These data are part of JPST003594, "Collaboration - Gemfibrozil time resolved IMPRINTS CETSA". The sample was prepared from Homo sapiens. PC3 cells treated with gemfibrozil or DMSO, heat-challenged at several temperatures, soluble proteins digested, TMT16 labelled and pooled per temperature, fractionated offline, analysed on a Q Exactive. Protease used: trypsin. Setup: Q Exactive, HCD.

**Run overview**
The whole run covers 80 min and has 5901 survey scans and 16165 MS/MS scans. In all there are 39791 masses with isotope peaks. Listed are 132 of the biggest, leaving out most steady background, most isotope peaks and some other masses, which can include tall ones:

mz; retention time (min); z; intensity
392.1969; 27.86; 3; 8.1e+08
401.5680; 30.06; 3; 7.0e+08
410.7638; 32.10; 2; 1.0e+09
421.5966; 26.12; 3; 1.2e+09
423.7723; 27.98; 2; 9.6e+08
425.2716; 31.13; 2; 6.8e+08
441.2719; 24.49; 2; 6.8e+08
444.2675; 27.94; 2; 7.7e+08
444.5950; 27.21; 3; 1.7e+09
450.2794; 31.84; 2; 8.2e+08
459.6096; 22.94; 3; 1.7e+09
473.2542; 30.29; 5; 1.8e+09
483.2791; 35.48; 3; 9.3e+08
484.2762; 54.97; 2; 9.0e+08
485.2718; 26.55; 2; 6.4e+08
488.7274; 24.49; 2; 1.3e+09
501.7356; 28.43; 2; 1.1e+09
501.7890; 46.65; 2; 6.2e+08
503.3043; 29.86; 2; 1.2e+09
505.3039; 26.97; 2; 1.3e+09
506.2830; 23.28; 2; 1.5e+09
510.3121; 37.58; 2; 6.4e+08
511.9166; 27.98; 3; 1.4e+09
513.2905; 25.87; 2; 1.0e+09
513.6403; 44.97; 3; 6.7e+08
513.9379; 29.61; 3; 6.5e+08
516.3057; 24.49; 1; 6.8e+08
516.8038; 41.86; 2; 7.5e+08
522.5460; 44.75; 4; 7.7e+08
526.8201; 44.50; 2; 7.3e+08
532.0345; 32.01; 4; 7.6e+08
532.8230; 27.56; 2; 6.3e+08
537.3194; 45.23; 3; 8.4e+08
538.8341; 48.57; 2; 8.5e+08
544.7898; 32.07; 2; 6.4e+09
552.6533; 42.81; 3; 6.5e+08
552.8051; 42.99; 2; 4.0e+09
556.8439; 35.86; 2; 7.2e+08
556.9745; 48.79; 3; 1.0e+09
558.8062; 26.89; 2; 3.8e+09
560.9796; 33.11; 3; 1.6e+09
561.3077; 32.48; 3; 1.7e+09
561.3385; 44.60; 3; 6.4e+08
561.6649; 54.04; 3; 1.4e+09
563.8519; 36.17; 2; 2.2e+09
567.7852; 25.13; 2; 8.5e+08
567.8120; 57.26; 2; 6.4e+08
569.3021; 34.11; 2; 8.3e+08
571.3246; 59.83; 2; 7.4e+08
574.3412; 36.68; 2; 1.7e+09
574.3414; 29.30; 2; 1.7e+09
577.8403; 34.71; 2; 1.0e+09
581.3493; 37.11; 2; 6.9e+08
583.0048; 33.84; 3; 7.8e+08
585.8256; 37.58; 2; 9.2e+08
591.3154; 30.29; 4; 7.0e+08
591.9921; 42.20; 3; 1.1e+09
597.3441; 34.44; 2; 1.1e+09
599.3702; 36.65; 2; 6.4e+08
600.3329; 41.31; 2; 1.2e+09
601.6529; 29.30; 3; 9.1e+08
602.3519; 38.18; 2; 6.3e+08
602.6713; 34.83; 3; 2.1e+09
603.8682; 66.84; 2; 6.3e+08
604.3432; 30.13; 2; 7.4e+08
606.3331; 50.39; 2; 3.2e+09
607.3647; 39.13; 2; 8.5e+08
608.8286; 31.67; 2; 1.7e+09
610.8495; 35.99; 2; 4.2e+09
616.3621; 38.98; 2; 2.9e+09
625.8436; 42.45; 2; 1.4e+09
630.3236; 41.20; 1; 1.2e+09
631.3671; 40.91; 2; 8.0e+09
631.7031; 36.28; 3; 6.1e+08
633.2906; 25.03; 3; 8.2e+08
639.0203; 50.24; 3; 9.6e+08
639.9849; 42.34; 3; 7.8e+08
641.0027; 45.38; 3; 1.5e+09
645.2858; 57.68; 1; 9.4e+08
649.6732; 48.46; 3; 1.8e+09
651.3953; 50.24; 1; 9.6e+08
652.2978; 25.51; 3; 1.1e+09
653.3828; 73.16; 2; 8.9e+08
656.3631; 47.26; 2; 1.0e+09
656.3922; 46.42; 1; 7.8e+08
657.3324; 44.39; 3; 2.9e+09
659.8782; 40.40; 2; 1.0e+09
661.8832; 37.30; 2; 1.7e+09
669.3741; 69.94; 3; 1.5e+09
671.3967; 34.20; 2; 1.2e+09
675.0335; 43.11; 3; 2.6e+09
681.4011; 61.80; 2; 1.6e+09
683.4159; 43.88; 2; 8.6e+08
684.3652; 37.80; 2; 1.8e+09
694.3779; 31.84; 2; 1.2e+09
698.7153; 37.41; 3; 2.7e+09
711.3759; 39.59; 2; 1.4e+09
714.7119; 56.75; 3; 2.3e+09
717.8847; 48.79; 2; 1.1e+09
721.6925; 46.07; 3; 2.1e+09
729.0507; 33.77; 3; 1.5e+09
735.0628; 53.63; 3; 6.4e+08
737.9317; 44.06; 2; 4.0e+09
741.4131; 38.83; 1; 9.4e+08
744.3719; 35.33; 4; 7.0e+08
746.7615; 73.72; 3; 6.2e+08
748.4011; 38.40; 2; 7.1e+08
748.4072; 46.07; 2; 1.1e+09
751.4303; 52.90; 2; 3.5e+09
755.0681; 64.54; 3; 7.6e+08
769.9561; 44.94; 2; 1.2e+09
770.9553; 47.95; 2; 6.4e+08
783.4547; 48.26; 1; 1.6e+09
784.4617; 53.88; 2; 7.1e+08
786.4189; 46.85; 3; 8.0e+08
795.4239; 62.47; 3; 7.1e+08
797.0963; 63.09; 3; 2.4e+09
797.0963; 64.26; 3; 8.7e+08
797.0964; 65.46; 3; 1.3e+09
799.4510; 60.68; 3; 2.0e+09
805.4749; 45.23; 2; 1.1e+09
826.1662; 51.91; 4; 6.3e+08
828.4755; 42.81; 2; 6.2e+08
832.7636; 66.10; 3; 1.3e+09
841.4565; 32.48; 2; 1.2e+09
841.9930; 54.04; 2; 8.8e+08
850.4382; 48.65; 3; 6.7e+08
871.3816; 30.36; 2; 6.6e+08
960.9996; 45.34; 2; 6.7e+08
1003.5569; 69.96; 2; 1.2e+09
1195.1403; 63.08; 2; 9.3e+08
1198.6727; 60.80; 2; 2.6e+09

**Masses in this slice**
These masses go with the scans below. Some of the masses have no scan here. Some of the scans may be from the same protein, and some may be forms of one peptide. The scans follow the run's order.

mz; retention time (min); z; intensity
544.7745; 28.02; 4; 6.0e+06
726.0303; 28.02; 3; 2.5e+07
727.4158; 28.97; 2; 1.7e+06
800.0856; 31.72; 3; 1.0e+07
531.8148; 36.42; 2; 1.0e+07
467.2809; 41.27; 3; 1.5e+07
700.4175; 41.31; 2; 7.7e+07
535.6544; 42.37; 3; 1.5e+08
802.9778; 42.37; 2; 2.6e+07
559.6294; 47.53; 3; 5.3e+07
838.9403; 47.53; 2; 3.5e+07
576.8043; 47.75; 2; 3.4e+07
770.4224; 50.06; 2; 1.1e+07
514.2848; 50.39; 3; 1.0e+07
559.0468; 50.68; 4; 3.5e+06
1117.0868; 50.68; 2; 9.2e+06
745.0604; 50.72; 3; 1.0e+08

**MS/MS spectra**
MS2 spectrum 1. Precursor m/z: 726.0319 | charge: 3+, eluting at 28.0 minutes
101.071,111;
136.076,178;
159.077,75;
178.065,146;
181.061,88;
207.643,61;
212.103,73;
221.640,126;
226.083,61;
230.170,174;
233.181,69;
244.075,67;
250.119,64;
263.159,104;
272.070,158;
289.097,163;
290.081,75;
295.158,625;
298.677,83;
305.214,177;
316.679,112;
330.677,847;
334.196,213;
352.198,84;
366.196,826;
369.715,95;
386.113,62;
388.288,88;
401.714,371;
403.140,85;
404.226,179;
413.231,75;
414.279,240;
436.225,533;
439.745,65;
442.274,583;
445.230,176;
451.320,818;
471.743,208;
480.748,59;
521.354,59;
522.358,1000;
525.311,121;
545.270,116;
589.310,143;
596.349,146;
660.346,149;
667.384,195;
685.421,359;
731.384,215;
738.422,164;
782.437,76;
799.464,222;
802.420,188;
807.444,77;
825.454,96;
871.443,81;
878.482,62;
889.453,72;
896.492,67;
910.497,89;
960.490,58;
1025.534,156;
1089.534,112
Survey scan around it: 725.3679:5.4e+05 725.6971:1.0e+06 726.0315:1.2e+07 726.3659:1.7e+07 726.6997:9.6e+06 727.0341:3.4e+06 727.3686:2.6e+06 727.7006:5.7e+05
ID: [TMTpro]-HM[Oxidation]AAASAEC[Carbamidomethyl]QNYAK[TMTpro]
Confidence: 99%
Fragment matches:
101.071,111 [imm. Q];
136.076,178 [imm. Y];
159.077,75 [internal AS];
178.065,146 [?];
181.061,88 [?];
207.643,61 [?];
212.103,73 [?];
221.640,126 [b1++];
226.083,61 [?];
230.170,174 [?];
233.181,69 [?];
244.075,67 [?];
250.119,64 [?];
263.159,104 [?];
272.070,158 [internal EC[Carbamidomethyl]-H2O];
289.097,163 [internal C[Carbamidomethyl]Q];
290.081,75 [internal EC[Carbamidomethyl]];
295.158,625 [b2++];
298.677,83 [?];
305.214,177 [tag ion];
316.679,112 [?];
330.677,847 [b3++];
334.196,213 [?];
352.198,84 [?];
366.196,826 [b4++];
369.715,95 [?];
386.113,62 [?];
388.288,88 [?];
401.714,371 [b5++];
403.140,85 [internal C[Carbamidomethyl]QN];
404.226,179 [?];
413.231,75 [?];
414.279,240 [a1+];
436.225,533 [b6-H2O++];
439.745,65 [?];
442.274,583 [b1+];
445.230,176 [b6++];
451.320,818 [y1+];
471.743,208 [b7-H2O++];
480.748,59 [b7++];
521.354,59 [?];
522.358,1000 [y2+];
525.311,121 [b2-CH4SO+];
545.270,116 [b8++];
589.310,143 [b2+];
596.349,146 [b3-CH4SO+];
660.346,149 [b3+];
667.384,195 [b4-CH4SO+];
685.421,359 [y3+];
731.384,215 [b4+];
738.422,164 [b5-CH4SO+];
782.437,76 [y4-NH3+];
799.464,222 [y4+];
802.420,188 [b5+];
807.444,77 [?];
825.454,96 [b6-CH4SO+];
871.443,81 [b6-H2O+];
878.482,62 [?];
889.453,72 [b6+];
896.492,67 [b7-CH4SO+];
910.497,89 [y5-NH3+];
960.490,58 [b7+];
1025.534,156 [b8-CH4SO+];
1089.534,112 [b8+]

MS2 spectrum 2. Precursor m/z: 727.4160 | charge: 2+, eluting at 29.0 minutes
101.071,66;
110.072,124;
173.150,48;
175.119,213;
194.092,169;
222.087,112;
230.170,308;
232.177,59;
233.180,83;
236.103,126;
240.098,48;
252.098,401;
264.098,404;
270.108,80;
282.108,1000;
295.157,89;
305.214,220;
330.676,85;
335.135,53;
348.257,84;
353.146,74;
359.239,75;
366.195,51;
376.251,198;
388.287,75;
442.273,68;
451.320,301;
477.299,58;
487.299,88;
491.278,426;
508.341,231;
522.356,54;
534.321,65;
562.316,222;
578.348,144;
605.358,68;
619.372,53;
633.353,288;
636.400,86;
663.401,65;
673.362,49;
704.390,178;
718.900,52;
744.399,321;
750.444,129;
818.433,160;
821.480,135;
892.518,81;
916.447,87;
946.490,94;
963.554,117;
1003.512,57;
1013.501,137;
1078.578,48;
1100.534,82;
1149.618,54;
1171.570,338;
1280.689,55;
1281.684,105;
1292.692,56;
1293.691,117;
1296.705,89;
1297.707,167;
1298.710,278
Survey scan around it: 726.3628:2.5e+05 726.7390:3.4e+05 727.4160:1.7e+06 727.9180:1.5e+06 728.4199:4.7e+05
ID: [TMTpro]-ADAAANQGK[TMTpro]
Confidence: 99%
Fragment matches:
101.071,66 [imm. Q];
110.072,124 [?];
173.150,48 [?];
175.119,213 [?];
194.092,169 [?];
222.087,112 [?];
230.170,308 [?];
232.177,59 [?];
233.180,83 [?];
236.103,126 [?];
240.098,48 [?];
252.098,401 [?];
264.098,404 [?];
270.108,80 [?];
282.108,1000 [?];
295.157,89 [?];
305.214,220 [tag ion];
330.676,85 [?];
335.135,53 [?];
348.257,84 [a1+];
353.146,74 [?];
359.239,75 [?];
366.195,51 [?];
376.251,198 [b1+];
388.287,75 [?];
442.273,68 [?];
451.320,301 [y1+];
477.299,58 [?];
487.299,88 [?];
491.278,426 [b2+];
508.341,231 [y2+];
522.356,54 [?];
534.321,65 [a3+];
562.316,222 [b3+];
578.348,144 [?];
605.358,68 [a4+];
619.372,53 [y3-NH3+];
633.353,288 [b4+];
636.400,86 [y3+];
663.401,65 [?];
673.362,49 [?];
704.390,178 [b5+];
718.900,52 [parent-NH3++];
744.399,321 [?];
750.444,129 [y4+];
818.433,160 [b6+];
821.480,135 [y5+];
892.518,81 [y6+];
916.447,87 [?];
946.490,94 [b7+];
963.554,117 [y7+];
1003.512,57 [b8+];
1013.501,137 [?];
1078.578,48 [y8+];
1100.534,82 [?];
1149.618,54 [?];
1171.570,338 [?];
1280.689,55 [?];
1281.684,105 [?];
1292.692,56 [?];
1293.691,117 [?];
1296.705,89 [?];
1297.707,167 [?];
1298.710,278 [?]

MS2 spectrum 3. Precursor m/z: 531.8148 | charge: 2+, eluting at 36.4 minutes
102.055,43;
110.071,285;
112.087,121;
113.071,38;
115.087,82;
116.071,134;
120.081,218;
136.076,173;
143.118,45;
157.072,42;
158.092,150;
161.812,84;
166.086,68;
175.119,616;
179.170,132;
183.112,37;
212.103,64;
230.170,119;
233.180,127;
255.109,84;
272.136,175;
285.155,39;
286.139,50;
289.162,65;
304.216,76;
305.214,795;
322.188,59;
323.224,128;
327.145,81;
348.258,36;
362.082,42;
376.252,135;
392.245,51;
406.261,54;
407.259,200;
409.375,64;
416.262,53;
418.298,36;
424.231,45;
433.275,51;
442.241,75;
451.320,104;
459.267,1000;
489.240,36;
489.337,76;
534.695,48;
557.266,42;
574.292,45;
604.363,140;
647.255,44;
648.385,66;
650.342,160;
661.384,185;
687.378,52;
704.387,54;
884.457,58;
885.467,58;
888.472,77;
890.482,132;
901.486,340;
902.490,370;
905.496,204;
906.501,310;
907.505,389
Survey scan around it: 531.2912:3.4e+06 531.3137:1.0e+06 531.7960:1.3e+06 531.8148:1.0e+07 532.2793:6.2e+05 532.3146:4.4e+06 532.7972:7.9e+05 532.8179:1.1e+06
ID: [TMTpro]-AIDGLNR
Confidence: 98%
Fragment matches:
102.055,43 [?];
110.071,285 [?];
112.087,121 [imm. R-NH3];
113.071,38 [?];
115.087,82 [?];
116.071,134 [?];
120.081,218 [?];
136.076,173 [?];
143.118,45 [?];
157.072,42 [?];
158.092,150 [y1-NH3+];
161.812,84 [?];
166.086,68 [?];
175.119,616 [y1+];
179.170,132 [?];
183.112,37 [?];
212.103,64 [?];
230.170,119 [?];
233.180,127 [?];
255.109,84 [?];
272.136,175 [y2-NH3+];
285.155,39 [internal GLN];
286.139,50 [internal IDG];
289.162,65 [y2+];
304.216,76 [?];
305.214,795 [tag ion];
322.188,59 [?];
323.224,128 [?];
327.145,81 [?];
348.258,36 [a1+];
362.082,42 [?];
376.252,135 [b1+];
392.245,51 [?];
406.261,54 [?];
407.259,200 [?];
409.375,64 [?];
416.262,53 [?];
418.298,36 [?];
424.231,45 [?];
433.275,51 [?];
442.241,75 [y4-NH3+];
451.320,104 [?];
459.267,1000 [y4+];
489.240,36 [?];
489.337,76 [b2+];
534.695,48 [?];
557.266,42 [y5-NH3+];
574.292,45 [y5+];
604.363,140 [b3+];
647.255,44 [?];
648.385,66 [?];
650.342,160 [?];
661.384,185 [b4+];
687.378,52 [y6+];
704.387,54 [?];
884.457,58 [?];
885.467,58 [?];
888.472,77 [?];
890.482,132 [?];
901.486,340 [?];
902.490,370 [?];
905.496,204 [?];
906.501,310 [?];
907.505,389 [?]

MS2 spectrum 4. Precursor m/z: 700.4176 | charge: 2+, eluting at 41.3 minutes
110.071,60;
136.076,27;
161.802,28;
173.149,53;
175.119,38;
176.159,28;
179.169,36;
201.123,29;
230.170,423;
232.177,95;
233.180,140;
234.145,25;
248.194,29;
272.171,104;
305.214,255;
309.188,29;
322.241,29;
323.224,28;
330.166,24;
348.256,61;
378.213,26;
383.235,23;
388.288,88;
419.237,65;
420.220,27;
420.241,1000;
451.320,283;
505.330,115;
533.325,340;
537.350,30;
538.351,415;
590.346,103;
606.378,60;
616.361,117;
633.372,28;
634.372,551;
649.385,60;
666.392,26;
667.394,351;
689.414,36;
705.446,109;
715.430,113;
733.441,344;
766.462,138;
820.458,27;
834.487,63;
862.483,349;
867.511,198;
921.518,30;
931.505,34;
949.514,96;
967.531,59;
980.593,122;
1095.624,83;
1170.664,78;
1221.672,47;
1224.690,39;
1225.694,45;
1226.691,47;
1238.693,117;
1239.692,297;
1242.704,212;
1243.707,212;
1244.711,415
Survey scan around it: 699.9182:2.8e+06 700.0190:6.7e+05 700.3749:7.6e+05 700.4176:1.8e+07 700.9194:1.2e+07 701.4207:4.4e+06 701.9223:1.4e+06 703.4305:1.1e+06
ID: [TMTpro]-DITVESK[TMTpro]
Confidence: 99%
Fragment matches:
110.071,60 [?];
136.076,27 [?];
161.802,28 [?];
173.149,53 [?];
175.119,38 [?];
176.159,28 [?];
179.169,36 [?];
201.123,29 [internal TV];
230.170,423 [?];
232.177,95 [?];
233.180,140 [?];
234.145,25 [?];
248.194,29 [?];
272.171,104 [?];
305.214,255 [tag ion];
309.188,29 [?];
322.241,29 [?];
323.224,28 [?];
330.166,24 [internal TVE];
348.256,61 [?];
378.213,26 [?];
383.235,23 [?];
388.288,88 [?];
419.237,65 [?];
420.220,27 [?];
420.241,1000 [b1+];
451.320,283 [y1+];
505.330,115 [a2+];
533.325,340 [b2+];
537.350,30 [?];
538.351,415 [y2+];
590.346,103 [?];
606.378,60 [a3+];
616.361,117 [b3-H2O+];
633.372,28 [?];
634.372,551 [b3+];
649.385,60 [y3-H2O+];
666.392,26 [?];
667.394,351 [y3+];
689.414,36 [?];
705.446,109 [a4+];
715.430,113 [b4-H2O+];
733.441,344 [b4+];
766.462,138 [y4+];
820.458,27 [?];
834.487,63 [a5+];
862.483,349 [b5+];
867.511,198 [y5+];
921.518,30 [a6+];
931.505,34 [b6-H2O+];
949.514,96 [b6+];
967.531,59 [?];
980.593,122 [y6+];
1095.624,83 [?];
1170.664,78 [?];
1221.672,47 [?];
1224.690,39 [?];
1225.694,45 [?];
1226.691,47 [?];
1238.693,117 [?];
1239.692,297 [?];
1242.704,212 [?];
1243.707,212 [?];
1244.711,415 [?]

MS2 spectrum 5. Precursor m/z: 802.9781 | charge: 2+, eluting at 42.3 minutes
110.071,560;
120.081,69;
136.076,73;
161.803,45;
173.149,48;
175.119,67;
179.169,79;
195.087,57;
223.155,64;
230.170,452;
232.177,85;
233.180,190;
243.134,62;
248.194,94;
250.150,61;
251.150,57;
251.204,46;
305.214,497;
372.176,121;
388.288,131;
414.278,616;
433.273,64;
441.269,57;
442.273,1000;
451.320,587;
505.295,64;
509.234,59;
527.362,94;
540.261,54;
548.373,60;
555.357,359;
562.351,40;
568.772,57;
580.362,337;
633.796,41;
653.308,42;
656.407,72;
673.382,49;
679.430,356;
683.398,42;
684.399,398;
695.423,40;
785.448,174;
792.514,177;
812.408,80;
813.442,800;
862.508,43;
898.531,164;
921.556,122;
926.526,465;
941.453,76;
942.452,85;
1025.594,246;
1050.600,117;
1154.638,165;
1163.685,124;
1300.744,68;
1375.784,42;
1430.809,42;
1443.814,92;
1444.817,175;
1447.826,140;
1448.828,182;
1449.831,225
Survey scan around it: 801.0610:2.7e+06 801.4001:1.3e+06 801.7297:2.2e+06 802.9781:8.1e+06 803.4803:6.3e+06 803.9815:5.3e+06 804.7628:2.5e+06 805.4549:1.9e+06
ID: [TMTpro]-HLEEIVEK[TMTpro]
Confidence: 99%
Fragment matches:
110.071,560 [imm. H];
120.081,69 [?];
136.076,73 [?];
161.803,45 [?];
173.149,48 [?];
175.119,67 [?];
179.169,79 [?];
195.087,57 [?];
223.155,64 [?];
230.170,452 [?];
232.177,85 [?];
233.180,190 [?];
243.134,62 [internal LE];
248.194,94 [?];
250.150,61 [?];
251.150,57 [?];
251.204,46 [?];
305.214,497 [tag ion];
372.176,121 [internal LEE];
388.288,131 [?];
414.278,616 [a1+];
433.273,64 [?];
441.269,57 [?];
442.273,1000 [b1+];
451.320,587 [y1+];
505.295,64 [?];
509.234,59 [?];
527.362,94 [a2+];
540.261,54 [?];
548.373,60 [?];
555.357,359 [b2+];
562.351,40 [y2-H2O+];
568.772,57 [?];
580.362,337 [y2+];
633.796,41 [?];
653.308,42 [?];
656.407,72 [a3+];
673.382,49 [?];
679.430,356 [y3+];
683.398,42 [?];
684.399,398 [b3+];
695.423,40 [?];
785.448,174 [a4+];
792.514,177 [y4+];
812.408,80 [?];
813.442,800 [b4+];
862.508,43 [?];
898.531,164 [a5+];
921.556,122 [y5+];
926.526,465 [b5+];
941.453,76 [?];
942.452,85 [?];
1025.594,246 [b6+];
1050.600,117 [y6+];
1154.638,165 [b7+];
1163.685,124 [y7+];
1300.744,68 [?];
1375.784,42 [?];
1430.809,42 [?];
1443.814,92 [?];
1444.817,175 [?];
1447.826,140 [?];
1448.828,182 [?];
1449.831,225 [?]

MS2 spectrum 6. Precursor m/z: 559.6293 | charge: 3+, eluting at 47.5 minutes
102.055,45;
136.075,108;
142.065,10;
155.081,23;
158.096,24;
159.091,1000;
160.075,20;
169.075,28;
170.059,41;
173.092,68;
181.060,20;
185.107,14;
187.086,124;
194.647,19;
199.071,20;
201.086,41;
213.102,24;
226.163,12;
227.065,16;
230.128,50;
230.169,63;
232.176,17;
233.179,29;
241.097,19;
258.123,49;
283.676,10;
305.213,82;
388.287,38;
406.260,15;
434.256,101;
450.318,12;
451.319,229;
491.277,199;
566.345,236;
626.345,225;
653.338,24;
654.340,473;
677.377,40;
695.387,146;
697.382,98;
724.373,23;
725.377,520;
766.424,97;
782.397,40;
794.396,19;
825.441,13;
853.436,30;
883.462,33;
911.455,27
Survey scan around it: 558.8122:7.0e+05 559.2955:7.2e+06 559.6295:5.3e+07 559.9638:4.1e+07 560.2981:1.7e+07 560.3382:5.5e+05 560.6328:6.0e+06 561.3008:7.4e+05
ID: [TMTpro]-EGYAWAEDK[TMTpro]
Confidence: 99%
Fragment matches:
102.055,45 [imm. E];
136.075,108 [imm. Y];
142.065,10 [?];
155.081,23 [?];
158.096,24 [?];
159.091,1000 [imm. W];
160.075,20 [?];
169.075,28 [?];
170.059,41 [?];
173.092,68 [internal AE-CO];
181.060,20 [?];
185.107,14 [?];
187.086,124 [?];
194.647,19 [?];
199.071,20 [?];
201.086,41 [internal AE];
213.102,24 [?];
226.163,12 [y1++];
227.065,16 [?];
230.128,50 [internal AW-CO];
230.169,63 [?];
232.176,17 [?];
233.179,29 [?];
241.097,19 [?];
258.123,49 [internal AW];
283.676,10 [y2++];
305.213,82 [tag ion];
388.287,38 [?];
406.260,15 [a1+];
434.256,101 [b1+];
450.318,12 [?];
451.319,229 [y1+];
491.277,199 [b2+];
566.345,236 [y2+];
626.345,225 [a3+];
653.338,24 [?];
654.340,473 [b3+];
677.377,40 [y3-H2O+];
695.387,146 [y3+];
697.382,98 [a4+];
724.373,23 [?];
725.377,520 [b4+];
766.424,97 [y4+];
782.397,40 [?];
794.396,19 [?];
825.441,13 [?];
853.436,30 [?];
883.462,33 [a5+];
911.455,27 [b5+]

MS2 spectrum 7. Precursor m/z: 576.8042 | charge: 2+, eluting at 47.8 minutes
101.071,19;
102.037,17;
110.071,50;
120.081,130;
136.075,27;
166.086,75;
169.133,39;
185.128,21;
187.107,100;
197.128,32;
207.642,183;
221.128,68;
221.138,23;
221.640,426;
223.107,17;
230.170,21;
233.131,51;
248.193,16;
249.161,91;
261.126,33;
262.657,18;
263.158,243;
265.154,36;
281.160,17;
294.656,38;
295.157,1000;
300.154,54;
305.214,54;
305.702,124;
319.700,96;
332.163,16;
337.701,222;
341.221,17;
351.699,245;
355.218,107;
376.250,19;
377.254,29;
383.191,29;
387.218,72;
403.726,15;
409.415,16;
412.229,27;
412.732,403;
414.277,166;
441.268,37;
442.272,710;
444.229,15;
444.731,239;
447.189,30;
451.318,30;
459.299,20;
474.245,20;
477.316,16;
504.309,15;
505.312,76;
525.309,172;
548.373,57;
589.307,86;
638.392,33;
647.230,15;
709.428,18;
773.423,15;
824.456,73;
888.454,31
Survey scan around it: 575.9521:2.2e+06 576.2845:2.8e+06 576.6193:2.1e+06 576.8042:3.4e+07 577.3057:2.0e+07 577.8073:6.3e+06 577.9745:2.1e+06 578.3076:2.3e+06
ID: [TMTpro]-HM[Oxidation]LADVF
Confidence: 98%
Fragment matches:
101.071,19 [?];
102.037,17 [?];
110.071,50 [imm. H];
120.081,130 [imm. F];
136.075,27 [?];
166.086,75 [y1+];
169.133,39 [?];
185.128,21 [?];
187.107,100 [?];
197.128,32 [?];
207.642,183 [?];
221.128,68 [?];
221.138,23 [?];
221.640,426 [?];
223.107,17 [?];
230.170,21 [?];
233.131,51 [?];
248.193,16 [?];
249.161,91 [?];
261.126,33 [?];
262.657,18 [?];
263.158,243 [?];
265.154,36 [y2+];
281.160,17 [?];
294.656,38 [?];
295.157,1000 [?];
300.154,54 [internal LAD];
305.214,54 [tag ion];
305.702,124 [?];
319.700,96 [?];
332.163,16 [internal M[Oxidation]LA];
337.701,222 [?];
341.221,17 [?];
351.699,245 [?];
355.218,107 [?];
376.250,19 [?];
377.254,29 [?];
383.191,29 [?];
387.218,72 [b4++];
403.726,15 [?];
409.415,16 [?];
412.229,27 [?];
412.732,403 [?];
414.277,166 [a1+];
441.268,37 [?];
442.272,710 [b1+];
444.229,15 [?];
444.731,239 [b5++];
447.189,30 [internal M[Oxidation]LAD];
451.318,30 [?];
459.299,20 [?];
474.245,20 [?];
477.316,16 [?];
504.309,15 [?];
505.312,76 [?];
525.309,172 [b2-CH4SO+];
548.373,57 [?];
589.307,86 [b2+];
638.392,33 [b3-CH4SO+];
647.230,15 [?];
709.428,18 [b4-CH4SO+];
773.423,15 [b4+];
824.456,73 [b5-CH4SO+];
888.454,31 [b5+]

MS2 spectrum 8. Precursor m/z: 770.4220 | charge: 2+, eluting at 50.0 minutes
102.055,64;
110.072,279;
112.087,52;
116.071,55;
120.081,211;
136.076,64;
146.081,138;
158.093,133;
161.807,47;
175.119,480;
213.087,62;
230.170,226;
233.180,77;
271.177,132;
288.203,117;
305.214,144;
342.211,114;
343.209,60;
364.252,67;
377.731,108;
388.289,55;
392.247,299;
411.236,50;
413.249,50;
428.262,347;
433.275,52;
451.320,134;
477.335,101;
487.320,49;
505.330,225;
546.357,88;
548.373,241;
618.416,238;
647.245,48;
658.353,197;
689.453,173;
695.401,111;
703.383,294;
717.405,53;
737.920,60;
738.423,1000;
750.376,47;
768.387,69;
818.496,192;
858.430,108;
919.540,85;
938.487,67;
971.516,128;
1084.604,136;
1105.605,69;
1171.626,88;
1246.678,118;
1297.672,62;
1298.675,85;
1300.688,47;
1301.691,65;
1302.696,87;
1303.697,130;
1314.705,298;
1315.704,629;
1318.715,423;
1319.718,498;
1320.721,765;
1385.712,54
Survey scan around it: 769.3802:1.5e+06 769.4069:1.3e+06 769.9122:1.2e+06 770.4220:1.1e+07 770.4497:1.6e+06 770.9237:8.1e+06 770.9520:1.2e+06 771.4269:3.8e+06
ID: [TMTpro]-SILAETEGM[Oxidation]LR
Confidence: 99%
Fragment matches:
102.055,64 [imm. E];
110.072,279 [?];
112.087,52 [imm. R-NH3];
116.071,55 [?];
120.081,211 [?];
136.076,64 [?];
146.081,138 [?];
158.093,133 [y1-NH3+];
161.807,47 [?];
175.119,480 [y1+];
213.087,62 [?];
230.170,226 [?];
233.180,77 [?];
271.177,132 [y2-NH3+];
288.203,117 [y2+];
305.214,144 [tag ion];
342.211,114 [?];
343.209,60 [?];
364.252,67 [a1+];
377.731,108 [?];
388.289,55 [?];
392.247,299 [b1+];
411.236,50 [?];
413.249,50 [?];
428.262,347 [y4-CH4SO+];
433.275,52 [?];
451.320,134 [?];
477.335,101 [a2+];
487.320,49 [b2-H2O+];
505.330,225 [b2+];
546.357,88 [?];
548.373,241 [?];
618.416,238 [b3+];
647.245,48 [?];
658.353,197 [y6-CH4SO+];
689.453,173 [b4+];
695.401,111 [?];
703.383,294 [?];
717.405,53 [?];
737.920,60 [?];
738.423,1000 [parent-CH4SO++];
750.376,47 [?];
768.387,69 [?];
818.496,192 [b5+];
858.430,108 [y8-CH4SO+];
919.540,85 [b6+];
938.487,67 [?];
971.516,128 [y9-CH4SO+];
1084.604,136 [y10-CH4SO+];
1105.605,69 [b8+];
1171.626,88 [?];
1246.678,118 [?];
1297.672,62 [?];
1298.675,85 [?];
1300.688,47 [?];
1301.691,65 [?];
1302.696,87 [?];
1303.697,130 [?];
1314.705,298 [?];
1315.704,629 [?];
1318.715,423 [?];
1319.718,498 [?];
1320.721,765 [?];
1385.712,54 [?]

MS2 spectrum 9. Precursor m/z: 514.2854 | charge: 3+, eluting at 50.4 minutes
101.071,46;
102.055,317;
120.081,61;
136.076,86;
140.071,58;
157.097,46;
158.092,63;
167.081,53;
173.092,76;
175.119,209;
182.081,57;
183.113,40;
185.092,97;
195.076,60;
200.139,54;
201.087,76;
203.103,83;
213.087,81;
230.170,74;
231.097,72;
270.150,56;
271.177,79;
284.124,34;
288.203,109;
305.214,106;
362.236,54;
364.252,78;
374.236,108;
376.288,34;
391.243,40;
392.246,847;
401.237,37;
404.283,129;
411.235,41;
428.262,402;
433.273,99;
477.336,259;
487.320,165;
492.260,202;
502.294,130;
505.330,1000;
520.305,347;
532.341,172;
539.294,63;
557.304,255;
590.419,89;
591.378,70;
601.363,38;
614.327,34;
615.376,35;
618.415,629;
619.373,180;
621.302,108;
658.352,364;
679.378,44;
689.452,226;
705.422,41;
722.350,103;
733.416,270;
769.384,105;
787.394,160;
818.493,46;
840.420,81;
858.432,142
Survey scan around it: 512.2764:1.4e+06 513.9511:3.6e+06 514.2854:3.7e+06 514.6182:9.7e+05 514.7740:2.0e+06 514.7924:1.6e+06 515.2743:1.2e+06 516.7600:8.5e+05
ID: [TMTpro]-SILAETEGM[Oxidation]LR as its M+1 isotope
Confidence: 99%
Fragment matches:
101.071,46 [?];
102.055,317 [imm. E];
120.081,61 [?];
136.076,86 [?];
140.071,58 [?];
157.097,46 [?];
158.092,63 [y1-NH3+];
167.081,53 [?];
173.092,76 [internal AE-CO];
175.119,209 [y1+];
182.081,57 [?];
183.113,40 [?];
185.092,97 [?];
195.076,60 [?];
200.139,54 [?];
201.087,76 [internal AE];
203.103,83 [internal ET-CO];
213.087,81 [internal ET-H2O];
230.170,74 [?];
231.097,72 [internal ET];
270.150,56 [?];
271.177,79 [y2-NH3+];
284.124,34 [?];
288.203,109 [y2+];
305.214,106 [tag ion];
362.236,54 [?];
364.252,78 [a1+];
374.236,108 [?];
376.288,34 [?];
391.243,40 [?];
392.246,847 [b1+];
401.237,37 [?];
404.283,129 [?];
411.235,41 [?];
428.262,402 [y4-CH4SO+];
433.273,99 [?];
477.336,259 [a2+];
487.320,165 [b2-H2O+];
492.260,202 [y4+];
502.294,130 [?];
505.330,1000 [b2+];
520.305,347 [?];
532.341,172 [?];
539.294,63 [?];
557.304,255 [y5-CH4SO+];
590.419,89 [a3+];
591.378,70 [?];
601.363,38 [?];
614.327,34 [?];
615.376,35 [?];
618.415,629 [b3+];
619.373,180 [?];
621.302,108 [y5+];
658.352,364 [y6-CH4SO+];
679.378,44 [?];
689.452,226 [b4+];
705.422,41 [?];
722.350,103 [y6+];
733.416,270 [?];
769.384,105 [?];
787.394,160 [y7-CH4SO+];
818.493,46 [b5+];
840.420,81 [?];
858.432,142 [y8-CH4SO+]

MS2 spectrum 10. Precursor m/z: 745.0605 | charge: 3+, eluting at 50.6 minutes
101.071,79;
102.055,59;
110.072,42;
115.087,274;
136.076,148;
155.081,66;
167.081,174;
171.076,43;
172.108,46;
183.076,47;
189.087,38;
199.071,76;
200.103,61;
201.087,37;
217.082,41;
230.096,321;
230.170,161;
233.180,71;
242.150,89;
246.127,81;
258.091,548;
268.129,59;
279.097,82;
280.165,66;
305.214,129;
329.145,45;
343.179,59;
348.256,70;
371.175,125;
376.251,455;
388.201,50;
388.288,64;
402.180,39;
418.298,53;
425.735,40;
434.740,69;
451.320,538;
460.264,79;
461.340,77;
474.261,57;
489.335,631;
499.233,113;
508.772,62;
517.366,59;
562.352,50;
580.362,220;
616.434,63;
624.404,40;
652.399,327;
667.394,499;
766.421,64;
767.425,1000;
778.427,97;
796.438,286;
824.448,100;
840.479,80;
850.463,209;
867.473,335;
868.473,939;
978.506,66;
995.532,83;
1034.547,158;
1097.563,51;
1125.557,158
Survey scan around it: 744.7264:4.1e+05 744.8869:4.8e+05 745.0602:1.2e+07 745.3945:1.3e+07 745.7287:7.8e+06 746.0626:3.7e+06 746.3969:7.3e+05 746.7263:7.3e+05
ID: [TMTpro]-AIYDTPC[Carbamidomethyl]IQAESEK[TMTpro]
Confidence: 99%
Fragment matches:
101.071,79 [imm. Q];
102.055,59 [imm. E];
110.072,42 [?];
115.087,274 [?];
136.076,148 [imm. Y];
155.081,66 [?];
167.081,174 [?];
171.076,43 [?];
172.108,46 [internal QA-CO];
183.076,47 [internal AE-H2O];
189.087,38 [internal DT-CO];
199.071,76 [internal DT-H2O];
200.103,61 [internal QA];
201.087,37 [internal AE];
217.082,41 [internal DT];
230.096,321 [internal PC[Carbamidomethyl]-CO];
230.170,161 [?];
233.180,71 [?];
242.150,89 [internal IQ];
246.127,81 [?];
258.091,548 [internal PC[Carbamidomethyl]];
268.129,59 [?];
279.097,82 [internal YD];
280.165,66 [?];
305.214,129 [tag ion];
329.145,45 [internal QAE];
343.179,59 [?];
348.256,70 [a1+];
371.175,125 [internal PC[Carbamidomethyl]I];
376.251,455 [b1+];
388.201,50 [?];
388.288,64 [?];
402.180,39 [internal C[Carbamidomethyl]IQ];
418.298,53 [?];
425.735,40 [?];
434.740,69 [?];
451.320,538 [y1+];
460.264,79 [?];
461.340,77 [a2+];
474.261,57 [?];
489.335,631 [b2+];
499.233,113 [internal PC[Carbamidomethyl]IQ];
508.772,62 [?];
517.366,59 [?];
562.352,50 [y2-H2O+];
580.362,220 [y2+];
616.434,63 [?];
624.404,40 [a3+];
652.399,327 [b3+];
667.394,499 [y3+];
766.421,64 [?];
767.425,1000 [b4+];
778.427,97 [y4-H2O+];
796.438,286 [y4+];
824.448,100 [?];
840.479,80 [a5+];
850.463,209 [b5-H2O+];
867.473,335 [y5+];
868.473,939 [b5+];
978.506,66 [y6-NH3+];
995.532,83 [y6+];
1034.547,158 [?];
1097.563,51 [a7+];
1125.557,158 [b7+]

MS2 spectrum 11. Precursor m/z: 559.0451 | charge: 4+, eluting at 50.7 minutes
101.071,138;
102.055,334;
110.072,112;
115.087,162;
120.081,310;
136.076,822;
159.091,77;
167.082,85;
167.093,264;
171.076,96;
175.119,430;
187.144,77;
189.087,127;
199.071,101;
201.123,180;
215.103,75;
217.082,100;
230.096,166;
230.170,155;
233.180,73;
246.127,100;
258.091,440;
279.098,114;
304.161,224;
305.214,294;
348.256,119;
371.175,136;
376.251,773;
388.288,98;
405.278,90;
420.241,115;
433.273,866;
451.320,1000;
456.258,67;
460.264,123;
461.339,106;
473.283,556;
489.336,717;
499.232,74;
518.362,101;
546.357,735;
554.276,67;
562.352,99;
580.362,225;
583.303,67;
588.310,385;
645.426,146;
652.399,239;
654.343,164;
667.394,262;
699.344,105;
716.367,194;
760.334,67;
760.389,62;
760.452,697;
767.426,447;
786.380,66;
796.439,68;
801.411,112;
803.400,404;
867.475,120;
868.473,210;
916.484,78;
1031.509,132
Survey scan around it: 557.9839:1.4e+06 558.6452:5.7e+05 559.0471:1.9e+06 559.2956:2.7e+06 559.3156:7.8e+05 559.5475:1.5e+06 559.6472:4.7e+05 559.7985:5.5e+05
The same neutral mass as scan 10, at another charge and at about the same time. The peaks in common include scan 10's b3+, b4+, b5+, y1+, y2+, y3+, y4+ and y5+.
ID: [TMTpro]-AIYDTPC[Carbamidomethyl]IQAESEK[TMTpro]
Confidence: 99%
Fragment matches:
101.071,138 [imm. Q];
102.055,334 [imm. E];
110.072,112 [?];
115.087,162 [?];
120.081,310 [?];
136.076,822 [imm. Y];
159.091,77 [?];
167.082,85 [?];
167.093,264 [?];
171.076,96 [?];
175.119,430 [?];
187.144,77 [?];
189.087,127 [?];
199.071,101 [?];
201.123,180 [?];
215.103,75 [?];
217.082,100 [?];
230.096,166 [?];
230.170,155 [?];
233.180,73 [?];
246.127,100 [?];
258.091,440 [?];
279.098,114 [?];
304.161,224 [?];
305.214,294 [tag ion];
348.256,119 [a1+];
371.175,136 [internal PC[Carbamidomethyl]I];
376.251,773 [b1+];
388.288,98 [?];
405.278,90 [?];
420.241,115 [?];
433.273,866 [?];
451.320,1000 [y1+];
456.258,67 [?];
460.264,123 [?];
461.339,106 [a2+];
473.283,556 [?];
489.336,717 [b2+];
499.232,74 [internal PC[Carbamidomethyl]IQ];
518.362,101 [?];
546.357,735 [?];
554.276,67 [?];
562.352,99 [y2-H2O+];
580.362,225 [y2+];
583.303,67 [?];
588.310,385 [?];
645.426,146 [?];
652.399,239 [b3+];
654.343,164 [?];
667.394,262 [y3+];
699.344,105 [?];
716.367,194 [?];
760.334,67 [?];
760.389,62 [?];
760.452,697 [?];
767.426,447 [b4+];
786.380,66 [?];
796.439,68 [y4+];
801.411,112 [?];
803.400,404 [?];
867.475,120 [y5+];
868.473,210 [b5+];
916.484,78 [?];
1031.509,132 [?]

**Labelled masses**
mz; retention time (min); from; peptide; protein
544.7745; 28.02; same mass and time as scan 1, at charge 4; [TMTpro]-HM[Oxidation]AAASAEC[Carbamidomethyl]QNYAK[TMTpro]; RRBP1
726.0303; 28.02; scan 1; [TMTpro]-HM[Oxidation]AAASAEC[Carbamidomethyl]QNYAK[TMTpro]; RRBP1
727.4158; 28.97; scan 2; [TMTpro]-ADAAANQGK[TMTpro]; RRBP1
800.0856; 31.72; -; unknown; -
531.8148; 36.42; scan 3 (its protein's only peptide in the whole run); [TMTpro]-AIDGLNR; AKR1C1 (or a close relative) (rests on one peptide)
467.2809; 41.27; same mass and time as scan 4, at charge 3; [TMTpro]-DITVESK[TMTpro]; TSNAX
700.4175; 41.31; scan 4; [TMTpro]-DITVESK[TMTpro]; TSNAX
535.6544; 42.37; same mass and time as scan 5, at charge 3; [TMTpro]-HLEEIVEK[TMTpro]; RRBP1
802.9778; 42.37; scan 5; [TMTpro]-HLEEIVEK[TMTpro]; RRBP1
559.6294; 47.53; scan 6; [TMTpro]-EGYAWAEDK[TMTpro]; RTCB
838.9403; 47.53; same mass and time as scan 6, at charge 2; [TMTpro]-EGYAWAEDK[TMTpro]; RTCB
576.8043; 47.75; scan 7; [TMTpro]-HM[Oxidation]LADVF; TSNAX
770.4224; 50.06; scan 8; [TMTpro]-SILAETEGM[Oxidation]LR; RRBP1
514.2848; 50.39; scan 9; [TMTpro]-SILAETEGM[Oxidation]LR as its M+1 isotope; RRBP1
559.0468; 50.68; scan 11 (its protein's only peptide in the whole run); [TMTpro]-AIYDTPC[Carbamidomethyl]IQAESEK[TMTpro]; PSMD12 (rests on one peptide)
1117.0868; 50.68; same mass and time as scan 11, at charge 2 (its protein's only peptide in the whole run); [TMTpro]-AIYDTPC[Carbamidomethyl]IQAESEK[TMTpro]; PSMD12 (rests on one peptide)
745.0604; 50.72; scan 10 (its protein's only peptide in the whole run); [TMTpro]-AIYDTPC[Carbamidomethyl]IQAESEK[TMTpro]; PSMD12 (rests on one peptide)

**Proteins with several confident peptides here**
- Scans 1, 2, 5, 8 and 9: 4 peptides of Ribosome-binding protein 1 (RRBP1, Q9P2E9). These scans cover residues 590-598, 1133-1143, 1176-1183 and 1208-1221 of its 1410 residues.
- Scans 4 and 7: 2 peptides of Translin-associated protein X (TSNAX, Q99598). These scans cover residues 62-68 and 270-276 of its 290 residues.